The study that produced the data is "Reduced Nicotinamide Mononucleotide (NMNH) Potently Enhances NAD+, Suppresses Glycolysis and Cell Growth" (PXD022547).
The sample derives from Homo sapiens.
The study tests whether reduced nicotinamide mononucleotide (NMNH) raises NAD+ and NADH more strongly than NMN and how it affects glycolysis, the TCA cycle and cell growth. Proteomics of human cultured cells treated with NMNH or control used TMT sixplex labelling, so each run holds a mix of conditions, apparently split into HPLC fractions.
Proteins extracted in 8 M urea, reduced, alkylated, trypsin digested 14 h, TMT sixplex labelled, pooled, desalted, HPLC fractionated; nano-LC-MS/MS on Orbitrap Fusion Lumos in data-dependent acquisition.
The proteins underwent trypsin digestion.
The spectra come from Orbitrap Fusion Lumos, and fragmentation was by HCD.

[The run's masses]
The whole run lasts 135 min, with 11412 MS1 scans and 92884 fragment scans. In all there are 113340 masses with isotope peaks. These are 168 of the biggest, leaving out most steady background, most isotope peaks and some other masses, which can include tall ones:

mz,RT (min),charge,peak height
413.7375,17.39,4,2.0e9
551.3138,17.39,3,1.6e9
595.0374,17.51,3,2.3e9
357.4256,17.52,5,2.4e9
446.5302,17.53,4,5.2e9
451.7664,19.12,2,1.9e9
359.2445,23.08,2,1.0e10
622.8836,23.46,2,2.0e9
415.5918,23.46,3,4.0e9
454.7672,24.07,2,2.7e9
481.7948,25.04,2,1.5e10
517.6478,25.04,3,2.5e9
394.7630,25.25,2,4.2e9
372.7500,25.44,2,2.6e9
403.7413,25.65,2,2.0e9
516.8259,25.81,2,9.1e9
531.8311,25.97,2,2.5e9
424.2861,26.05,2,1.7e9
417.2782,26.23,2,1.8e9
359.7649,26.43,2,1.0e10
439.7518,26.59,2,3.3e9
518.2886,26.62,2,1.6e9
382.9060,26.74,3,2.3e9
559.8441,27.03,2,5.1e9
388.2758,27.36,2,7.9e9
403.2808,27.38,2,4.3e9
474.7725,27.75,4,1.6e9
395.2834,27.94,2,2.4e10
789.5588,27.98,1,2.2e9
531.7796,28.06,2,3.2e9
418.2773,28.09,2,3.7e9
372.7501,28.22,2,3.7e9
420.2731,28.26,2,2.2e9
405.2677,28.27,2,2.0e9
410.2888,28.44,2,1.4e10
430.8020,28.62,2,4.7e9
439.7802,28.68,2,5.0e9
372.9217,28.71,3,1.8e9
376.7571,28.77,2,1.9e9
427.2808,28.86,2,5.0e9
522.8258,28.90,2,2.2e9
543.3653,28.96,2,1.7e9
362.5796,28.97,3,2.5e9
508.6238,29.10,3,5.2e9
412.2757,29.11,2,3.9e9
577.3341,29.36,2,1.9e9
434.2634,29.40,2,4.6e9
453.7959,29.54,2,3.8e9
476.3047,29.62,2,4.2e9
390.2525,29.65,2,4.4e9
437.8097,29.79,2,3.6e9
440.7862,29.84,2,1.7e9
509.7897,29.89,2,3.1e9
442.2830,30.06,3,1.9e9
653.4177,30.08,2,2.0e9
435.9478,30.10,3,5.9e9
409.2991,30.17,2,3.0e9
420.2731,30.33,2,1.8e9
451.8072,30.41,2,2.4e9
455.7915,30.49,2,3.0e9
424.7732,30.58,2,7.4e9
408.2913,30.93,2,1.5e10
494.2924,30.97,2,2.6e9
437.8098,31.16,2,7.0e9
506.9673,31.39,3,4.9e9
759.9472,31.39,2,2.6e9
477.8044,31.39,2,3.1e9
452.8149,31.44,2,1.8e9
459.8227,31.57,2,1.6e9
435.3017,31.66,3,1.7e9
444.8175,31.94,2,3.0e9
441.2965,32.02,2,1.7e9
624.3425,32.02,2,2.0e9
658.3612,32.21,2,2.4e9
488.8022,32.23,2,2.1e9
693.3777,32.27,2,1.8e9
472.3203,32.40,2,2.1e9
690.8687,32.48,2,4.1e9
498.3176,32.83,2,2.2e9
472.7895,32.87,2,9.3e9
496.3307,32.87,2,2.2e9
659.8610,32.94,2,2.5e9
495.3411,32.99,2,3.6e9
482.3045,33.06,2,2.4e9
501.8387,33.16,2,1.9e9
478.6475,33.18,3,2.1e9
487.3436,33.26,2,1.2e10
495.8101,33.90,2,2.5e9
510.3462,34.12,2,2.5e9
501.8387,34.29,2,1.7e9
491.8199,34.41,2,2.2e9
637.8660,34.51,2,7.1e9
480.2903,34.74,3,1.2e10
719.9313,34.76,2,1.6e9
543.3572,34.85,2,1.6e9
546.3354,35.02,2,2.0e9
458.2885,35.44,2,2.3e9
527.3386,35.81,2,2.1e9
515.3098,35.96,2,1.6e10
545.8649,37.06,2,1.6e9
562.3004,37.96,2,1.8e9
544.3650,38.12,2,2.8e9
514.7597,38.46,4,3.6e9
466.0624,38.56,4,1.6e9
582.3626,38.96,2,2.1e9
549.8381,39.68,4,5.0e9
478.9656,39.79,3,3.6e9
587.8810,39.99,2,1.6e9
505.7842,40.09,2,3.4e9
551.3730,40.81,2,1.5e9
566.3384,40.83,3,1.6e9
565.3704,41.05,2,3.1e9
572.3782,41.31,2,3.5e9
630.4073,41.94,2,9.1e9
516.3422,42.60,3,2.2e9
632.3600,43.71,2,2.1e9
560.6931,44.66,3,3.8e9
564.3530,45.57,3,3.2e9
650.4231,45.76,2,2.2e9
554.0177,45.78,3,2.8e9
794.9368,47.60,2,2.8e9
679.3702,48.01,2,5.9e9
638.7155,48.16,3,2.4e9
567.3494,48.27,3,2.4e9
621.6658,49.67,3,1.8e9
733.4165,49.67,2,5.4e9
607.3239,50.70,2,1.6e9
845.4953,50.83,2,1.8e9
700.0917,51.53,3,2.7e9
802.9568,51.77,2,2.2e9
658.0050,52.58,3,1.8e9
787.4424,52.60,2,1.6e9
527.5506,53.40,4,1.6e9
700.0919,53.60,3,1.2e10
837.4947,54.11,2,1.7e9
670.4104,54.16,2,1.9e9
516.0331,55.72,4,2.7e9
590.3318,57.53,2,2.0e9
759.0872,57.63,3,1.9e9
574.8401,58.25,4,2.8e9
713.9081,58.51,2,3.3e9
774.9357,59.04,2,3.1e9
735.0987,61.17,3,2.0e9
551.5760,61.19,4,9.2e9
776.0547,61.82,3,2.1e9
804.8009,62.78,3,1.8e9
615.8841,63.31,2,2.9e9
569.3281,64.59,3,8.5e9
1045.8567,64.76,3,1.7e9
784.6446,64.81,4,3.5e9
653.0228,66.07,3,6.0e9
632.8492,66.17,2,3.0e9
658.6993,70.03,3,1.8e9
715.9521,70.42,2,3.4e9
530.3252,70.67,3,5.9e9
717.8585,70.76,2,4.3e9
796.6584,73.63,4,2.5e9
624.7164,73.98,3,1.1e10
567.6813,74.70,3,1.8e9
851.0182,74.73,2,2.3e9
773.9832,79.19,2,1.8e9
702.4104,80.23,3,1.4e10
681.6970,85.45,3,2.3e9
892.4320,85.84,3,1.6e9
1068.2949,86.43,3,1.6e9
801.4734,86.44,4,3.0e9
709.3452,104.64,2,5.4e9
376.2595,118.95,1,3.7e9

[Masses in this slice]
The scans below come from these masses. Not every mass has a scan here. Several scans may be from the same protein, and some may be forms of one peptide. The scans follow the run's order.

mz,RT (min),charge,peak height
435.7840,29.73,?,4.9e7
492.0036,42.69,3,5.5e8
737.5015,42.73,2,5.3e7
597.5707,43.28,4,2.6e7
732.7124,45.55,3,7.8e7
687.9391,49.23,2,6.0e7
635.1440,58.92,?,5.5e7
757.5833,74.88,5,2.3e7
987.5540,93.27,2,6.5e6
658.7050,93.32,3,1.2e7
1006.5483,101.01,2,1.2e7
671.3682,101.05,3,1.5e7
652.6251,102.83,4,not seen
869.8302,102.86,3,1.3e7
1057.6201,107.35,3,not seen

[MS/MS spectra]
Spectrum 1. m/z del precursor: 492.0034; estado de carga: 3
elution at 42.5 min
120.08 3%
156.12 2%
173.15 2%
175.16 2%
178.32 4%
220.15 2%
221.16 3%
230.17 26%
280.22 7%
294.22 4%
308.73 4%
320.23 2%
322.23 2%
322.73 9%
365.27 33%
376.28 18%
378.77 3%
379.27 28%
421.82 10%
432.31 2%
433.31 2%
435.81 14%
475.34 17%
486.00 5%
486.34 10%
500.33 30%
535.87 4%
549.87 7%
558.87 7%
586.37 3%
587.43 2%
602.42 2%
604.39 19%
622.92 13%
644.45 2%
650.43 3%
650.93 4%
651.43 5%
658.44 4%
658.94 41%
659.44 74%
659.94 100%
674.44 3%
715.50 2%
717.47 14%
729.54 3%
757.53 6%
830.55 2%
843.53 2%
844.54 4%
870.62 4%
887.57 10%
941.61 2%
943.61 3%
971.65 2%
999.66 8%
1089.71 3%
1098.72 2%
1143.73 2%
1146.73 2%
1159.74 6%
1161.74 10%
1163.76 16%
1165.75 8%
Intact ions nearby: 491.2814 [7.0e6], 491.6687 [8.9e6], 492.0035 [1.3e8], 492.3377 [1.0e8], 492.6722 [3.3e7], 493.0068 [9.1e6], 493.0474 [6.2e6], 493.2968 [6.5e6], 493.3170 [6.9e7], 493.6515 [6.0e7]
Best hit: [TMT6plex]-K[TMT6plex]GLIEVK[TMT6plex]
How sure: 99%
Source protein: Acetyl-CoA acetyltransferase, cytosolic (ACAT2, Q9BWD1)
Labelled peaks:
* 230.17 = cleaved tag
* 294.22 = b1++
* 322.73 = b2++
* 376.28 = y1
* 379.27 = b3++
* 435.81 = b4++
* 475.34 = y2
* 486.00 = prec-H2O+++
* 500.33 = b5++
* 549.87 = b6++
* 586.37 = y3-H2O
* 587.43 = b1
* 604.39 = y3
* 644.45 = b2
* 717.47 = y4
* 729.54 = a3
* 757.53 = b3
* 830.55 = y5
* 870.62 = b4
* 887.57 = y6
* 999.66 = b5
* 1098.72 = b6

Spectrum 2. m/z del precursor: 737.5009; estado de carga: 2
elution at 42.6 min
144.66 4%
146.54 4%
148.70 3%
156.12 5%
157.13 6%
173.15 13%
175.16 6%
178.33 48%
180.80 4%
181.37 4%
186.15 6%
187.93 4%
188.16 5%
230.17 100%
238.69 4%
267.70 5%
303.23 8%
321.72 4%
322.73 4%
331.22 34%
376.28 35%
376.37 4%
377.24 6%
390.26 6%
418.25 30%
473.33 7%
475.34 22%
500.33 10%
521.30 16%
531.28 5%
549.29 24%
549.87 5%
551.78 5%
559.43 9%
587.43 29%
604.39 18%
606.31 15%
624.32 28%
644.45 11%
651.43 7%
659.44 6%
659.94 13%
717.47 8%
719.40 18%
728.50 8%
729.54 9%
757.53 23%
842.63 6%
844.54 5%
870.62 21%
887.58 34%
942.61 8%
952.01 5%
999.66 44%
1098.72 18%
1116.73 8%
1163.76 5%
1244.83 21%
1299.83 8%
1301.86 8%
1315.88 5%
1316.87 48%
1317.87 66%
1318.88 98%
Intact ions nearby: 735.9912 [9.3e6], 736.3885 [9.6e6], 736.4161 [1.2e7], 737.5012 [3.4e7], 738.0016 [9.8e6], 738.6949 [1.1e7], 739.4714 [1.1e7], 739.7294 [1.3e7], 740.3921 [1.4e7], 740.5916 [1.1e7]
The same neutral mass as scan 1, in a different charge state and at about the same time. The peaks in common include scan 1's b5++, b6, b6++, y1, y2, y3, y4 and y6.
Best hit: [TMT6plex]-K[TMT6plex]GLIEVK[TMT6plex]
How sure: 99%
Source protein: Acetyl-CoA acetyltransferase, cytosolic (ACAT2, Q9BWD1)
Labelled peaks:
* 230.17 = cleaved tag
* 376.28 = y1
* 475.34 = y2
* 500.33 = b5++
* 549.87 = b6++
* 559.43 = a1
* 587.43 = b1
* 604.39 = y3
* 644.45 = b2
* 717.47 = y4
* 728.50 = prec-H2O++
* 729.54 = a3
* 757.53 = b3
* 870.62 = b4
* 887.58 = y6
* 999.66 = b5
* 1098.72 = b6

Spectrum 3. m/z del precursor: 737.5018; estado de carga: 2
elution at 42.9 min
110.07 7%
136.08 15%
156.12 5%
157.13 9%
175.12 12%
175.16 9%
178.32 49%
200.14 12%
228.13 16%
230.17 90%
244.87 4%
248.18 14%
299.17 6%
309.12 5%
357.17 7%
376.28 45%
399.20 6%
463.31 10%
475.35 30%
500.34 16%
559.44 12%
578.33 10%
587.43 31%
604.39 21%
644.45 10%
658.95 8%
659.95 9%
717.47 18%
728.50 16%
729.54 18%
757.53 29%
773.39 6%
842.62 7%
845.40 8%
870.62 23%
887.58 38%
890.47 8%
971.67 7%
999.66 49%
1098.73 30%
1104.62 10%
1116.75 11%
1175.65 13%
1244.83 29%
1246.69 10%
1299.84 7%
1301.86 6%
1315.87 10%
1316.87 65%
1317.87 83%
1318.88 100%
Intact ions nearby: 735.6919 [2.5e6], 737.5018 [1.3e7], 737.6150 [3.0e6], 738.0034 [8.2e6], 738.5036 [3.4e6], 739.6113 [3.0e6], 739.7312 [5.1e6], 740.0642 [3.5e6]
Same neutral mass as scan 1, at another charge and at about the same time. Shared peaks include scan 1's b5, b5++, b6, y1, y2, y3, y4 and y6.
Best hit: [TMT6plex]-K[TMT6plex]GLIEVK[TMT6plex]
How sure: 99%
Source protein: Acetyl-CoA acetyltransferase, cytosolic (ACAT2, Q9BWD1)
Labelled peaks:
* 230.17 = cleaved tag
* 376.28 = y1
* 475.35 = y2
* 500.34 = b5++
* 559.44 = a1
* 587.43 = b1
* 604.39 = y3
* 644.45 = b2
* 717.47 = y4
* 728.50 = prec-H2O++
* 729.54 = a3
* 757.53 = b3
* 842.62 = a4
* 870.62 = b4
* 887.58 = y6
* 971.67 = a5
* 999.66 = b5
* 1098.73 = b6

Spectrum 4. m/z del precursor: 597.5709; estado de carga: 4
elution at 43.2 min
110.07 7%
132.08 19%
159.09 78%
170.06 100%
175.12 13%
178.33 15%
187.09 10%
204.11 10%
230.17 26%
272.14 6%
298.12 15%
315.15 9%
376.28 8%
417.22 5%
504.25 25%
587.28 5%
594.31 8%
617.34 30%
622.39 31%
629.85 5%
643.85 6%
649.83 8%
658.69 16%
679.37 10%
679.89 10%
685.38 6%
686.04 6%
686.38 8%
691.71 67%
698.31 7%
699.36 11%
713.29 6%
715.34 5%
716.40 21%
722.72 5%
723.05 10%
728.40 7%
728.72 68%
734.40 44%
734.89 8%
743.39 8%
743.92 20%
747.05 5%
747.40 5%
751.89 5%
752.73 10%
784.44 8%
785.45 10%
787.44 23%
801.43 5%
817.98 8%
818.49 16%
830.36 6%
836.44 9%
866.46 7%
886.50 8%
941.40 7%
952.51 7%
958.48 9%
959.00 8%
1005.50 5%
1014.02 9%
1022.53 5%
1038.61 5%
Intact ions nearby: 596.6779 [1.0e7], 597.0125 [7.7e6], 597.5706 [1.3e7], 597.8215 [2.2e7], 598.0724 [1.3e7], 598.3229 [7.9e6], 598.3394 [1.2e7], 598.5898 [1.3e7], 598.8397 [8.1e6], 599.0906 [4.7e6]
Best hit: WQVSREDQDK[TMT6plex]VAVLSQNR
How sure: 99%
Source protein: Acetyl-CoA acetyltransferase, cytosolic (ACAT2, Q9BWD1)
Labelled peaks:
* 159.09 = imm W
* 175.12 = y1
* 230.17 = cleaved tag
* 272.14 = y2-NH3
* 298.12 = b2-NH3
* 315.15 = b2
* 417.22 = y3
* 504.25 = y4
* 617.34 = y5
* 622.39 = y9++
* 658.69 = y15+++
* 691.71 = y16+++
* 716.40 = y6
* 734.40 = y17+++
* 743.92 = y11++
* 787.44 = y7
* 801.43 = y12++
* 836.44 = b12++
* 886.50 = y8

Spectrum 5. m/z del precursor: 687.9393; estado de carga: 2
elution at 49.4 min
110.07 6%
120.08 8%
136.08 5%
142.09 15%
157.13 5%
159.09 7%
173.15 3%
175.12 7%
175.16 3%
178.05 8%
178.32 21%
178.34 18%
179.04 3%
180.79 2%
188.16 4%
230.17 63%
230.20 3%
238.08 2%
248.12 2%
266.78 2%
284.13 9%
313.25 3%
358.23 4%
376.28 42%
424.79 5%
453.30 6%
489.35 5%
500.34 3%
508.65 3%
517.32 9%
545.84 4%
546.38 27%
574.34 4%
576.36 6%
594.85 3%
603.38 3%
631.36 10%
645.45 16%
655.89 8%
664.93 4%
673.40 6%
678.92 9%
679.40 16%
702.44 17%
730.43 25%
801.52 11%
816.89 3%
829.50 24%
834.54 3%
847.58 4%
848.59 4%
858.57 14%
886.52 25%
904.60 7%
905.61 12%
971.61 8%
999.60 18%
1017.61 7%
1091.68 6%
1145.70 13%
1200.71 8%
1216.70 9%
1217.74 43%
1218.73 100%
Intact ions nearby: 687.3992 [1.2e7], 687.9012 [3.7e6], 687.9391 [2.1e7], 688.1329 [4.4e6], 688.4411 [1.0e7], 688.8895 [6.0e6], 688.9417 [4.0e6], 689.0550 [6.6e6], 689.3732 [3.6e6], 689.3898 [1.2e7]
Best hit: none found

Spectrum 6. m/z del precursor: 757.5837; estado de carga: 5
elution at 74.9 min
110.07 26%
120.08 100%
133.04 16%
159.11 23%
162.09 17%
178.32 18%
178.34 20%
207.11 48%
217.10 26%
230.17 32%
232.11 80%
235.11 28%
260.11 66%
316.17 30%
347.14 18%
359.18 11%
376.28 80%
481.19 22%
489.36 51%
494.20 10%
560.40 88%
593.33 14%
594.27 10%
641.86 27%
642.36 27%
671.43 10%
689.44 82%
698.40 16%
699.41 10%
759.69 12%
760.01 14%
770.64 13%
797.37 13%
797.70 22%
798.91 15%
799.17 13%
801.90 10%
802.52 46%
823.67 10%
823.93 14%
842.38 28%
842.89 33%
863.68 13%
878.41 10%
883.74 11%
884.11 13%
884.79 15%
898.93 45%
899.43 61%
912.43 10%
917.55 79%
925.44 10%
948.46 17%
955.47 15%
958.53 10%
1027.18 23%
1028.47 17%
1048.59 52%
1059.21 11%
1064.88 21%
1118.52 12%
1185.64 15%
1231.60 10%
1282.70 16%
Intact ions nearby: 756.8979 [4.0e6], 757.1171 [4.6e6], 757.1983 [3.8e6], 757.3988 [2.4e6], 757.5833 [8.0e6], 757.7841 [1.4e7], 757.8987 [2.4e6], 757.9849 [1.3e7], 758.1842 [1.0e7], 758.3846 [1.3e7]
Best hit: FSVC[Carbamidomethyl]VLGDQQHC[Carbamidomethyl]DEAK[TMT6plex]AVDIPHMDIEALK[TMT6plex]
How sure: 90%
Source protein: Large ribosomal subunit protein uL1 (RPL10A, P62906)
Labelled peaks:
* 110.07 = imm H
* 120.08 = imm F
* 133.04 = imm C(cam)
* 207.11 = a2
* 217.10 = b2-H2O
* 230.17 = cleaved tag
* 232.11 = int VC[Carbamidomethyl]-CO
* 260.11 = int VC[Carbamidomethyl]
* 316.17 = b3-H2O
* 347.14 = int SVC[Carbamidomethyl]
* 359.18 = int VC[Carbamidomethyl]V
* 376.28 = y1
* 481.19 = int PHMD
* 489.36 = y2
* 494.20 = b4
* 560.40 = y3
* 593.33 = y8++
* 594.27 = int PHMDI
* 641.86 = y9++
* 642.36 = y9++ iso1
* 671.43 = y4-H2O
* 689.44 = y4
* 698.40 = y10++
* 802.52 = y5
* 878.41 = b8
* 917.55 = y6
* 1048.59 = y7
* 1185.64 = y8
* 1282.70 = y9

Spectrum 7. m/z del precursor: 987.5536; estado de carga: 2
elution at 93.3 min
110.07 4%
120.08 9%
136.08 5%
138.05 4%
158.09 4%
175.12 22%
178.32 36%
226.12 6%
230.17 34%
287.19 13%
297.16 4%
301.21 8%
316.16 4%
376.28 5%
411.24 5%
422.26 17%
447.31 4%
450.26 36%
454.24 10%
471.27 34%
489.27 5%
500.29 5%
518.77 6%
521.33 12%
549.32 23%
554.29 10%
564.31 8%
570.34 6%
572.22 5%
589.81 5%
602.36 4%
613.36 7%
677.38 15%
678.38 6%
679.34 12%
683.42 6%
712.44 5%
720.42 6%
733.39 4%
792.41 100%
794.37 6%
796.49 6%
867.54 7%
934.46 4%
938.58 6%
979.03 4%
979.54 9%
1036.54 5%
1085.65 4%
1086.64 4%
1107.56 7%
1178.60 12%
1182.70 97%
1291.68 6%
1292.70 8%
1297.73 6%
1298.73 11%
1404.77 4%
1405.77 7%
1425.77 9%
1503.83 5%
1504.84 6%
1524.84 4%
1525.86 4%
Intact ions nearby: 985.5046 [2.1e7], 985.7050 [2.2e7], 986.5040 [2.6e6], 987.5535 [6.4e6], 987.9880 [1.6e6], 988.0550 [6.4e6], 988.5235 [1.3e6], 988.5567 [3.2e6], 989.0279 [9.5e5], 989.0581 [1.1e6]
Best hit: [TMT6plex]-GYVQDPFAALLVPGAAR
How sure: 99%
Source protein: tRNA wybutosine-synthesizing protein 4 (LCMT2, O60294)
Labelled peaks:
* 120.08 = imm F
* 136.08 = imm Y
* 158.09 = y1-NH3
* 175.12 = y1
* 226.12 = int PGA
* 230.17 = cleaved tag
* 287.19 = b1
* 297.16 = int PGAA
* 316.16 = int PFA
* 422.26 = a2
* 450.26 = b2
* 454.24 = y5-NH3
* 471.27 = y5
* 500.29 = int PFAAL
* 521.33 = a3
* 549.32 = b3
* 570.34 = y6
* 677.38 = b4
* 683.42 = y7
* 792.41 = b5
* 796.49 = y8
* 867.54 = y9
* 938.58 = y10
* 979.03 = prec-NH3++
* 1036.54 = b7
* 1085.65 = y11
* 1107.56 = b8
* 1178.60 = b9
* 1182.70 = y12
* 1291.68 = b10
* 1292.70 = b10 iso1
* 1297.73 = y13
* 1404.77 = b11
* 1425.77 = y14
* 1503.83 = b12
* 1504.84 = b12 iso1
* 1524.84 = y15

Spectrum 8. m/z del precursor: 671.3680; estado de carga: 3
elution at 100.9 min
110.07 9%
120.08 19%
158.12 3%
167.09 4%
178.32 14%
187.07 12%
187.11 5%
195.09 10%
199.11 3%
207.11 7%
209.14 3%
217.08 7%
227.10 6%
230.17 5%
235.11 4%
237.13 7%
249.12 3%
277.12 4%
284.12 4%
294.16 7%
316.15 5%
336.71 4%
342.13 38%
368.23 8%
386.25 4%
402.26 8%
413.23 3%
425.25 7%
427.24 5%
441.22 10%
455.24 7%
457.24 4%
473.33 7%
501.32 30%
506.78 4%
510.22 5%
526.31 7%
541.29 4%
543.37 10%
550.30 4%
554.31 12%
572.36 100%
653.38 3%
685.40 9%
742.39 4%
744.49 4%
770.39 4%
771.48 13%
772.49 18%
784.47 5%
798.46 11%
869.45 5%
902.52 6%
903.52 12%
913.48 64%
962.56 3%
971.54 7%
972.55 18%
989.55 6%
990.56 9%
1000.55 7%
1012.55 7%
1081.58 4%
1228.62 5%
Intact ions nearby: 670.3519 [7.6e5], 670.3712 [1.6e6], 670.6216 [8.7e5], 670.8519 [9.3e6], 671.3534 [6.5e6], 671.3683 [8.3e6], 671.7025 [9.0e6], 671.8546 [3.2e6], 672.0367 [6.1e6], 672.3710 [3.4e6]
Best hit: [TMT6plex]-ATVAPEDVSEVIFGHVL
How sure: 99%
Source protein: Acetyl-CoA acetyltransferase, cytosolic (ACAT2, Q9BWD1)
Labelled peaks:
* 110.07 = imm H
* 120.08 = imm F
* 167.09 = int GH-CO
* 187.11 = int VS
* 195.09 = int GH
* 199.11 = int PE-CO
* 209.14 = int HV-CO
* 217.08 = int SE
* 227.10 = int PE
* 230.17 = cleaved tag
* 237.13 = int HV
* 294.16 = int GHV
* 316.15 = int VSE
* 342.13 = int PED
* 368.23 = y3
* 402.26 = b2
* 425.25 = y4
* 441.22 = int FGHV
* 455.24 = int IFGH
* 473.33 = a3
* 501.32 = b3
* 572.36 = b4
* 685.40 = y6
* 784.47 = y7
* 798.46 = b6
* 913.48 = b7
* 1000.55 = y9
* 1012.55 = b8
* 1081.58 = b9-H2O
* 1228.62 = b10

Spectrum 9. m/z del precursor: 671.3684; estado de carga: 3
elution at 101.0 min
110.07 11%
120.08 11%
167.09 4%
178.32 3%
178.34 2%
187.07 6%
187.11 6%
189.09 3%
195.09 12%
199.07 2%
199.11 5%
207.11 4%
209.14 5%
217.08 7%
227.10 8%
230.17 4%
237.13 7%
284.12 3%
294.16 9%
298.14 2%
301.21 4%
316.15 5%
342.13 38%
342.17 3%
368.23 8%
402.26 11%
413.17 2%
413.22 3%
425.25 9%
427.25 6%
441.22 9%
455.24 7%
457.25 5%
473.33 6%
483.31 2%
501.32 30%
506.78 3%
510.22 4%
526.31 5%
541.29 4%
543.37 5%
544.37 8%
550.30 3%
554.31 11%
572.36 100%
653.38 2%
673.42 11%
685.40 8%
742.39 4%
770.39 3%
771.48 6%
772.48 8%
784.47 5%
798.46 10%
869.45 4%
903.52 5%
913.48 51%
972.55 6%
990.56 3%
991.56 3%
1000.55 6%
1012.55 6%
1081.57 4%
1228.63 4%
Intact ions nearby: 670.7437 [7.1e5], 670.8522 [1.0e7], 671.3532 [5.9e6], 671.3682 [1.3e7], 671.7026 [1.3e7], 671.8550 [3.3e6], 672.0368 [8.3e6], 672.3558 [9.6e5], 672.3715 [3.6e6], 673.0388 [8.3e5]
Same precursor as scan 8 and at about the same time. Shared peaks include that scan's b7, b8, b10, y3, y4, y6, y7 and y9.
Best hit: [TMT6plex]-ATVAPEDVSEVIFGHVL
How sure: 99%
Source protein: Acetyl-CoA acetyltransferase, cytosolic (ACAT2, Q9BWD1)
Labelled peaks:
* 110.07 = imm H
* 120.08 = imm F
* 167.09 = int GH-CO
* 187.11 = int VS
* 189.09 = int SE-CO
* 195.09 = int GH
* 199.07 = int SE-H2O
* 199.11 = int PE-CO
* 209.14 = int HV-CO
* 217.08 = int SE
* 227.10 = int PE
* 230.17 = cleaved tag
* 237.13 = int HV
* 294.16 = int GHV
* 298.14 = int APE
* 301.21 = b1
* 316.15 = int VSE
* 342.13 = int PED
* 368.23 = y3
* 402.26 = b2
* 413.17 = int APED
* 425.25 = y4
* 441.22 = int FGHV
* 455.24 = int IFGH
* 473.33 = a3
* 483.31 = b3-H2O
* 501.32 = b3
* 544.37 = a4
* 572.36 = b4
* 685.40 = y6
* 784.47 = y7
* 798.46 = b6
* 913.48 = b7
* 1000.55 = y9
* 1012.55 = b8
* 1081.57 = b9-H2O
* 1228.63 = b10

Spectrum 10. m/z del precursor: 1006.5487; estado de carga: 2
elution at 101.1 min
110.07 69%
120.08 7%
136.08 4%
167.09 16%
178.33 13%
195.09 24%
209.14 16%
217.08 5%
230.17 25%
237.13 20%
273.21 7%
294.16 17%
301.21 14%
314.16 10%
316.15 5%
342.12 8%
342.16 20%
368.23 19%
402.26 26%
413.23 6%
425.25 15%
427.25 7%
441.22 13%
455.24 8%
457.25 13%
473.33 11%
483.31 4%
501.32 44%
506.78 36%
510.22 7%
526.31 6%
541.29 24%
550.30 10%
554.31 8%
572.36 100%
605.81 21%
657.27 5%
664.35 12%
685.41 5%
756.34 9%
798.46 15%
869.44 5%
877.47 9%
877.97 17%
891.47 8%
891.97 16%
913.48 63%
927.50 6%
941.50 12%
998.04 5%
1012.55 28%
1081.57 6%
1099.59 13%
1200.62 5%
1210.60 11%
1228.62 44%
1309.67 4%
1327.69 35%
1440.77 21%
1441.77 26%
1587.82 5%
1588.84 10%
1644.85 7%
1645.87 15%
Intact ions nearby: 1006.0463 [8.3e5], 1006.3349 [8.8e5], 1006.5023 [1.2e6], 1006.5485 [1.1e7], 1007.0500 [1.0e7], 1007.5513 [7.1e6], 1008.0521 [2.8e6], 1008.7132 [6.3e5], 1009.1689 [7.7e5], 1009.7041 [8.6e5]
The same neutral mass as scan 9, in a different charge state and at about the same time. The peaks in common include that scan's b4, b6, b7, b8, b10, y3, y4 and y6.
Best hit: [TMT6plex]-ATVAPEDVSEVIFGHVL
How sure: 99%
Source protein: Acetyl-CoA acetyltransferase, cytosolic (ACAT2, Q9BWD1)
Labelled peaks:
* 110.07 = imm H
* 120.08 = imm F
* 167.09 = int GH-CO
* 195.09 = int GH
* 209.14 = int HV-CO
* 217.08 = int SE
* 230.17 = cleaved tag
* 237.13 = int HV
* 273.21 = a1
* 294.16 = int GHV
* 301.21 = b1
* 316.15 = int VSE
* 342.16 = int FGH
* 368.23 = y3
* 402.26 = b2
* 425.25 = y4
* 455.24 = int IFGH
* 473.33 = a3
* 483.31 = b3-H2O
* 501.32 = b3
* 572.36 = b4
* 657.27 = int PEDVSE
* 685.41 = y6
* 798.46 = b6
* 891.47 = b15++
* 891.97 = b15++ iso1
* 913.48 = b7
* 998.04 = prec-NH3++
* 1012.55 = b8
* 1081.57 = b9-H2O
* 1099.59 = b9
* 1200.62 = a10
* 1210.60 = b10-H2O
* 1228.62 = b10
* 1309.67 = b11-H2O
* 1327.69 = b11
* 1440.77 = b12
* 1441.77 = b12 iso1
* 1644.85 = b14

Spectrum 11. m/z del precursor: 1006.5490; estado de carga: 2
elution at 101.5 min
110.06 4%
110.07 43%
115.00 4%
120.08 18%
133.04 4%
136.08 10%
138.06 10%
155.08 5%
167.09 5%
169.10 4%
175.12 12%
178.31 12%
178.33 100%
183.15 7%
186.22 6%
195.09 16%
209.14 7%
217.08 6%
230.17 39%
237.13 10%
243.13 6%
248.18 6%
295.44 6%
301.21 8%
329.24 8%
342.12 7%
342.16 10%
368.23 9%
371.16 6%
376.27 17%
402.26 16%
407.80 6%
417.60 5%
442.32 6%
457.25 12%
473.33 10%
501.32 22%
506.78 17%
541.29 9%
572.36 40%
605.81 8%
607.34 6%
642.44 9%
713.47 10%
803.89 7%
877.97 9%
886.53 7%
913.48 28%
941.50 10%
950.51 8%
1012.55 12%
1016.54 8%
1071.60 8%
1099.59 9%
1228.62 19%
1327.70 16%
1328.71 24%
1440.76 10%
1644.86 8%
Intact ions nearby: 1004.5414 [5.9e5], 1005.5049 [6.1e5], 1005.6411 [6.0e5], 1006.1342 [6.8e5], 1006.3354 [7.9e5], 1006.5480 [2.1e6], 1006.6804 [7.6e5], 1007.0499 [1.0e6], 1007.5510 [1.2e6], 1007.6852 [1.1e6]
Same neutral mass as scan 9, at another charge and at about the same time. Recurring here: that scan's b1, b2, b3, b4, b7, b8, b10 and y3.
Best hit: [TMT6plex]-ATVAPEDVSEVIFGHVL
How sure: 99%
Source protein: Acetyl-CoA acetyltransferase, cytosolic (ACAT2, Q9BWD1)
Labelled peaks:
* 110.07 = imm H
* 120.08 = imm F
* 230.17 = cleaved tag
* 301.21 = b1
* 368.23 = y3
* 402.26 = b2
* 473.33 = a3
* 501.32 = b3
* 572.36 = b4
* 913.48 = b7
* 1012.55 = b8
* 1099.59 = b9
* 1228.62 = b10
* 1327.70 = b11
* 1328.71 = b11 iso1
* 1644.86 = b14

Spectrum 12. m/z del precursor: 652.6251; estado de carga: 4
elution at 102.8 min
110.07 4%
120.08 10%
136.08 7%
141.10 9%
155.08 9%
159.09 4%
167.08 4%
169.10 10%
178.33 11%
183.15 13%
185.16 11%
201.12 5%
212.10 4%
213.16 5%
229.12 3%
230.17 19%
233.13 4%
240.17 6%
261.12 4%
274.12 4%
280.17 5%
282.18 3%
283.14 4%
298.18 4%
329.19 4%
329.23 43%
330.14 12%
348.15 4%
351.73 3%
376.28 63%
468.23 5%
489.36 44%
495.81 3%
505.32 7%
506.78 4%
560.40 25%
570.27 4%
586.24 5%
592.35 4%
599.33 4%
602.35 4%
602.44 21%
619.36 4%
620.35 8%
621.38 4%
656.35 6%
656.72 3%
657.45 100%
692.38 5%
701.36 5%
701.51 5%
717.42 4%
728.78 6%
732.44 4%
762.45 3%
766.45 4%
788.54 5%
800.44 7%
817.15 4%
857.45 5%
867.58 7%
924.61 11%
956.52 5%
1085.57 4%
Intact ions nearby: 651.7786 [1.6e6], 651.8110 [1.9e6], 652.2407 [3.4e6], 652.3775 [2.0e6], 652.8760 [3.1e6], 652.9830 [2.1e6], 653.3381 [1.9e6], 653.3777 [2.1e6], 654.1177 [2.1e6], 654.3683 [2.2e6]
Best hit: IVSWSQVGVEPSIMGIGPIPAIK[TMT6plex]
How sure: 99%
Source protein: Acetyl-CoA acetyltransferase, cytosolic (ACAT2, Q9BWD1)
Labelled peaks:
* 141.10 = int PA-CO
* 155.08 = int GP
* 159.09 = imm W
* 169.10 = int PA
* 185.16 = a2
* 201.12 = int SI
* 213.16 = b2
* 229.12 = int VE
* 230.17 = cleaved tag
* 274.12 = int SW
* 280.17 = int PSI-H2O
* 282.18 = b3-H2O
* 298.18 = int PSI
* 329.23 = y4++
* 376.28 = y1
* 489.36 = y2
* 560.40 = y3
* 599.33 = int PSIMGI
* 657.45 = y4
* 701.36 = b6
* 800.44 = b7
* 857.45 = b8
* 867.58 = y6
* 924.61 = y7
* 956.52 = b9
* 1085.57 = b10

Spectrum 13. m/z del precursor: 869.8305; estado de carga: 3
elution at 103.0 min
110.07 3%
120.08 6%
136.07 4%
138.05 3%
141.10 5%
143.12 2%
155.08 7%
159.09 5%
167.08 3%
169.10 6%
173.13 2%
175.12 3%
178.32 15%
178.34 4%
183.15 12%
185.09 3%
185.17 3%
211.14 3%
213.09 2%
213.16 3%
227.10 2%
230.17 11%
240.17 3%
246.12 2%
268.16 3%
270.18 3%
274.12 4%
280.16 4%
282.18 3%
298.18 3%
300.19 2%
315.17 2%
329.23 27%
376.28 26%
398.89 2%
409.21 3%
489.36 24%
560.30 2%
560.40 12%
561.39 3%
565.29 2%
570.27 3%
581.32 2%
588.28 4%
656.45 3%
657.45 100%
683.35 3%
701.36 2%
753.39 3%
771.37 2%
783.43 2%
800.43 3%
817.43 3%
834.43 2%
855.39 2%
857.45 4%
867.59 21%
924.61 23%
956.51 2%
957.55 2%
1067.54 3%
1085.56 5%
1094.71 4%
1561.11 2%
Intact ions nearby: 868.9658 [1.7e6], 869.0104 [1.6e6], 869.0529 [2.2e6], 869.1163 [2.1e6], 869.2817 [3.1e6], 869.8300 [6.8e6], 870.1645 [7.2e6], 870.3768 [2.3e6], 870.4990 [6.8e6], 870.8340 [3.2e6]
The same neutral mass as scan 12, at another charge and at about the same time. Recurring here: scan 12's b10, y1, y2, y3, y4, y4++, y6 and y7.
Best hit: IVSWSQVGVEPSIMGIGPIPAIK[TMT6plex]
How sure: 99%
Source protein: Acetyl-CoA acetyltransferase, cytosolic (ACAT2, Q9BWD1)
Labelled peaks:
* 141.10 = int PA-CO
* 155.08 = int GP
* 159.09 = imm W
* 167.08 = int PS-H2O
* 169.10 = int PA
* 183.15 = int PI-CO
* 185.09 = int PS
* 185.17 = a2
* 211.14 = int PI
* 213.16 = b2
* 227.10 = int EP
* 230.17 = cleaved tag
* 246.12 = int SW-CO
* 268.16 = int IGP
* 274.12 = int SW
* 280.16 = int PSI-H2O
* 282.18 = b3-H2O
* 298.18 = int PSI
* 300.19 = b3
* 315.17 = int SQV
* 329.23 = y4++
* 376.28 = y1
* 489.36 = y2
* 560.40 = y3
* 657.45 = y4
* 683.35 = b6-H2O
* 701.36 = b6
* 800.43 = b7
* 857.45 = b8
* 867.59 = y6
* 924.61 = y7
* 1067.54 = b10-H2O
* 1085.56 = b10
* 1094.71 = y9

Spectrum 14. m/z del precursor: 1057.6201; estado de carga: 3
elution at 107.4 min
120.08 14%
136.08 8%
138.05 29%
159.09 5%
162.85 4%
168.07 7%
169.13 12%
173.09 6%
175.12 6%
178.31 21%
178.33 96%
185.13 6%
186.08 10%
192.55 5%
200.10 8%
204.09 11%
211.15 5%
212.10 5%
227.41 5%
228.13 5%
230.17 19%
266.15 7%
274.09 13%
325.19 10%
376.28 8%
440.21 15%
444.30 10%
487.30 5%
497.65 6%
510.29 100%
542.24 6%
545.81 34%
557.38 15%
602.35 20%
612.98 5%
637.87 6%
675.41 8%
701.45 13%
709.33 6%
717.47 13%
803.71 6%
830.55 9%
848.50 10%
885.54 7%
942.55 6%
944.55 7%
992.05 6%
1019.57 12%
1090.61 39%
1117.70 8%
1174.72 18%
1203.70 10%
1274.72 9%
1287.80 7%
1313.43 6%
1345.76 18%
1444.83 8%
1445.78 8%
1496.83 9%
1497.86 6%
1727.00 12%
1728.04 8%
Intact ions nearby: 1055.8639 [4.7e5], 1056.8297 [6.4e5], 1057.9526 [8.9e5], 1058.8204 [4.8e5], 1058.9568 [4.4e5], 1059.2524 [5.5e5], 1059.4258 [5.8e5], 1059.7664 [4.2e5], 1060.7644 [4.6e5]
Best hit: [TMT6plex]-TIIGSFNGALAAVPVQDLGSTVIK[TMT6plex]EVL
How sure: 99%
Source protein: Acetyl-CoA acetyltransferase, cytosolic (ACAT2, Q9BWD1)
Labelled peaks:
* 120.08 = imm F
* 230.17 = cleaved tag
* 325.19 = int PVQ
* 440.21 = int PVQD
* 444.30 = b2
* 557.38 = b3
* 701.45 = b5
* 717.47 = y4
* 830.55 = y5
* 848.50 = b6
* 944.55 = b7-H2O
* 1019.57 = b8
* 1090.61 = b9
* 1117.70 = y8
* 1174.72 = y9
* 1203.70 = b10
* 1274.72 = b11
* 1287.80 = y10
* 1345.76 = b12
* 1444.83 = b13
* 1727.00 = y14

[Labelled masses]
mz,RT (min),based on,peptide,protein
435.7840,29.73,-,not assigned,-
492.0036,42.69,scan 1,[TMT6plex]-K[TMT6plex]GLIEVK[TMT6plex],ACAT2
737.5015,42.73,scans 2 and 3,[TMT6plex]-K[TMT6plex]GLIEVK[TMT6plex],ACAT2
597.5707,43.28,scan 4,WQVSREDQDK[TMT6plex]VAVLSQNR,ACAT2
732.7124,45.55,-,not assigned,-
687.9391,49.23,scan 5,not assigned,-
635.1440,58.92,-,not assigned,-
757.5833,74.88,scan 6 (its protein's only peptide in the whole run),FSVC[Carbamidomethyl]VLGDQQHC[Carbamidomethyl]DEAK[TMT6plex]AVDIPHMDIEALK[TMT6plex],RPL10A (rests on one peptide)
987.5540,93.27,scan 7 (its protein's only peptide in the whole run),[TMT6plex]-GYVQDPFAALLVPGAAR,LCMT2 (rests on one peptide)
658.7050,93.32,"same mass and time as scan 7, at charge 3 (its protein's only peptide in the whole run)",[TMT6plex]-GYVQDPFAALLVPGAAR,LCMT2 (rests on one peptide)
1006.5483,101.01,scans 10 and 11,[TMT6plex]-ATVAPEDVSEVIFGHVL,ACAT2
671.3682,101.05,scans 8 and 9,[TMT6plex]-ATVAPEDVSEVIFGHVL,ACAT2
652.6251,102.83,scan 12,IVSWSQVGVEPSIMGIGPIPAIK[TMT6plex],ACAT2
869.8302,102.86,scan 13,IVSWSQVGVEPSIMGIGPIPAIK[TMT6plex],ACAT2
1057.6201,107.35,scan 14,[TMT6plex]-TIIGSFNGALAAVPVQDLGSTVIK[TMT6plex]EVL,ACAT2

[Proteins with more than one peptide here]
- Scans 1, 2, 3, 4, 8, 9, 10, 11, 12, 13 and 14: 5 peptides of Acetyl-CoA acetyltransferase, cytosolic (ACAT2, Q9BWD1). These scans cover residues 16-42, 45-61, 171-188, 211-217 and 280-302 of its 397 residues.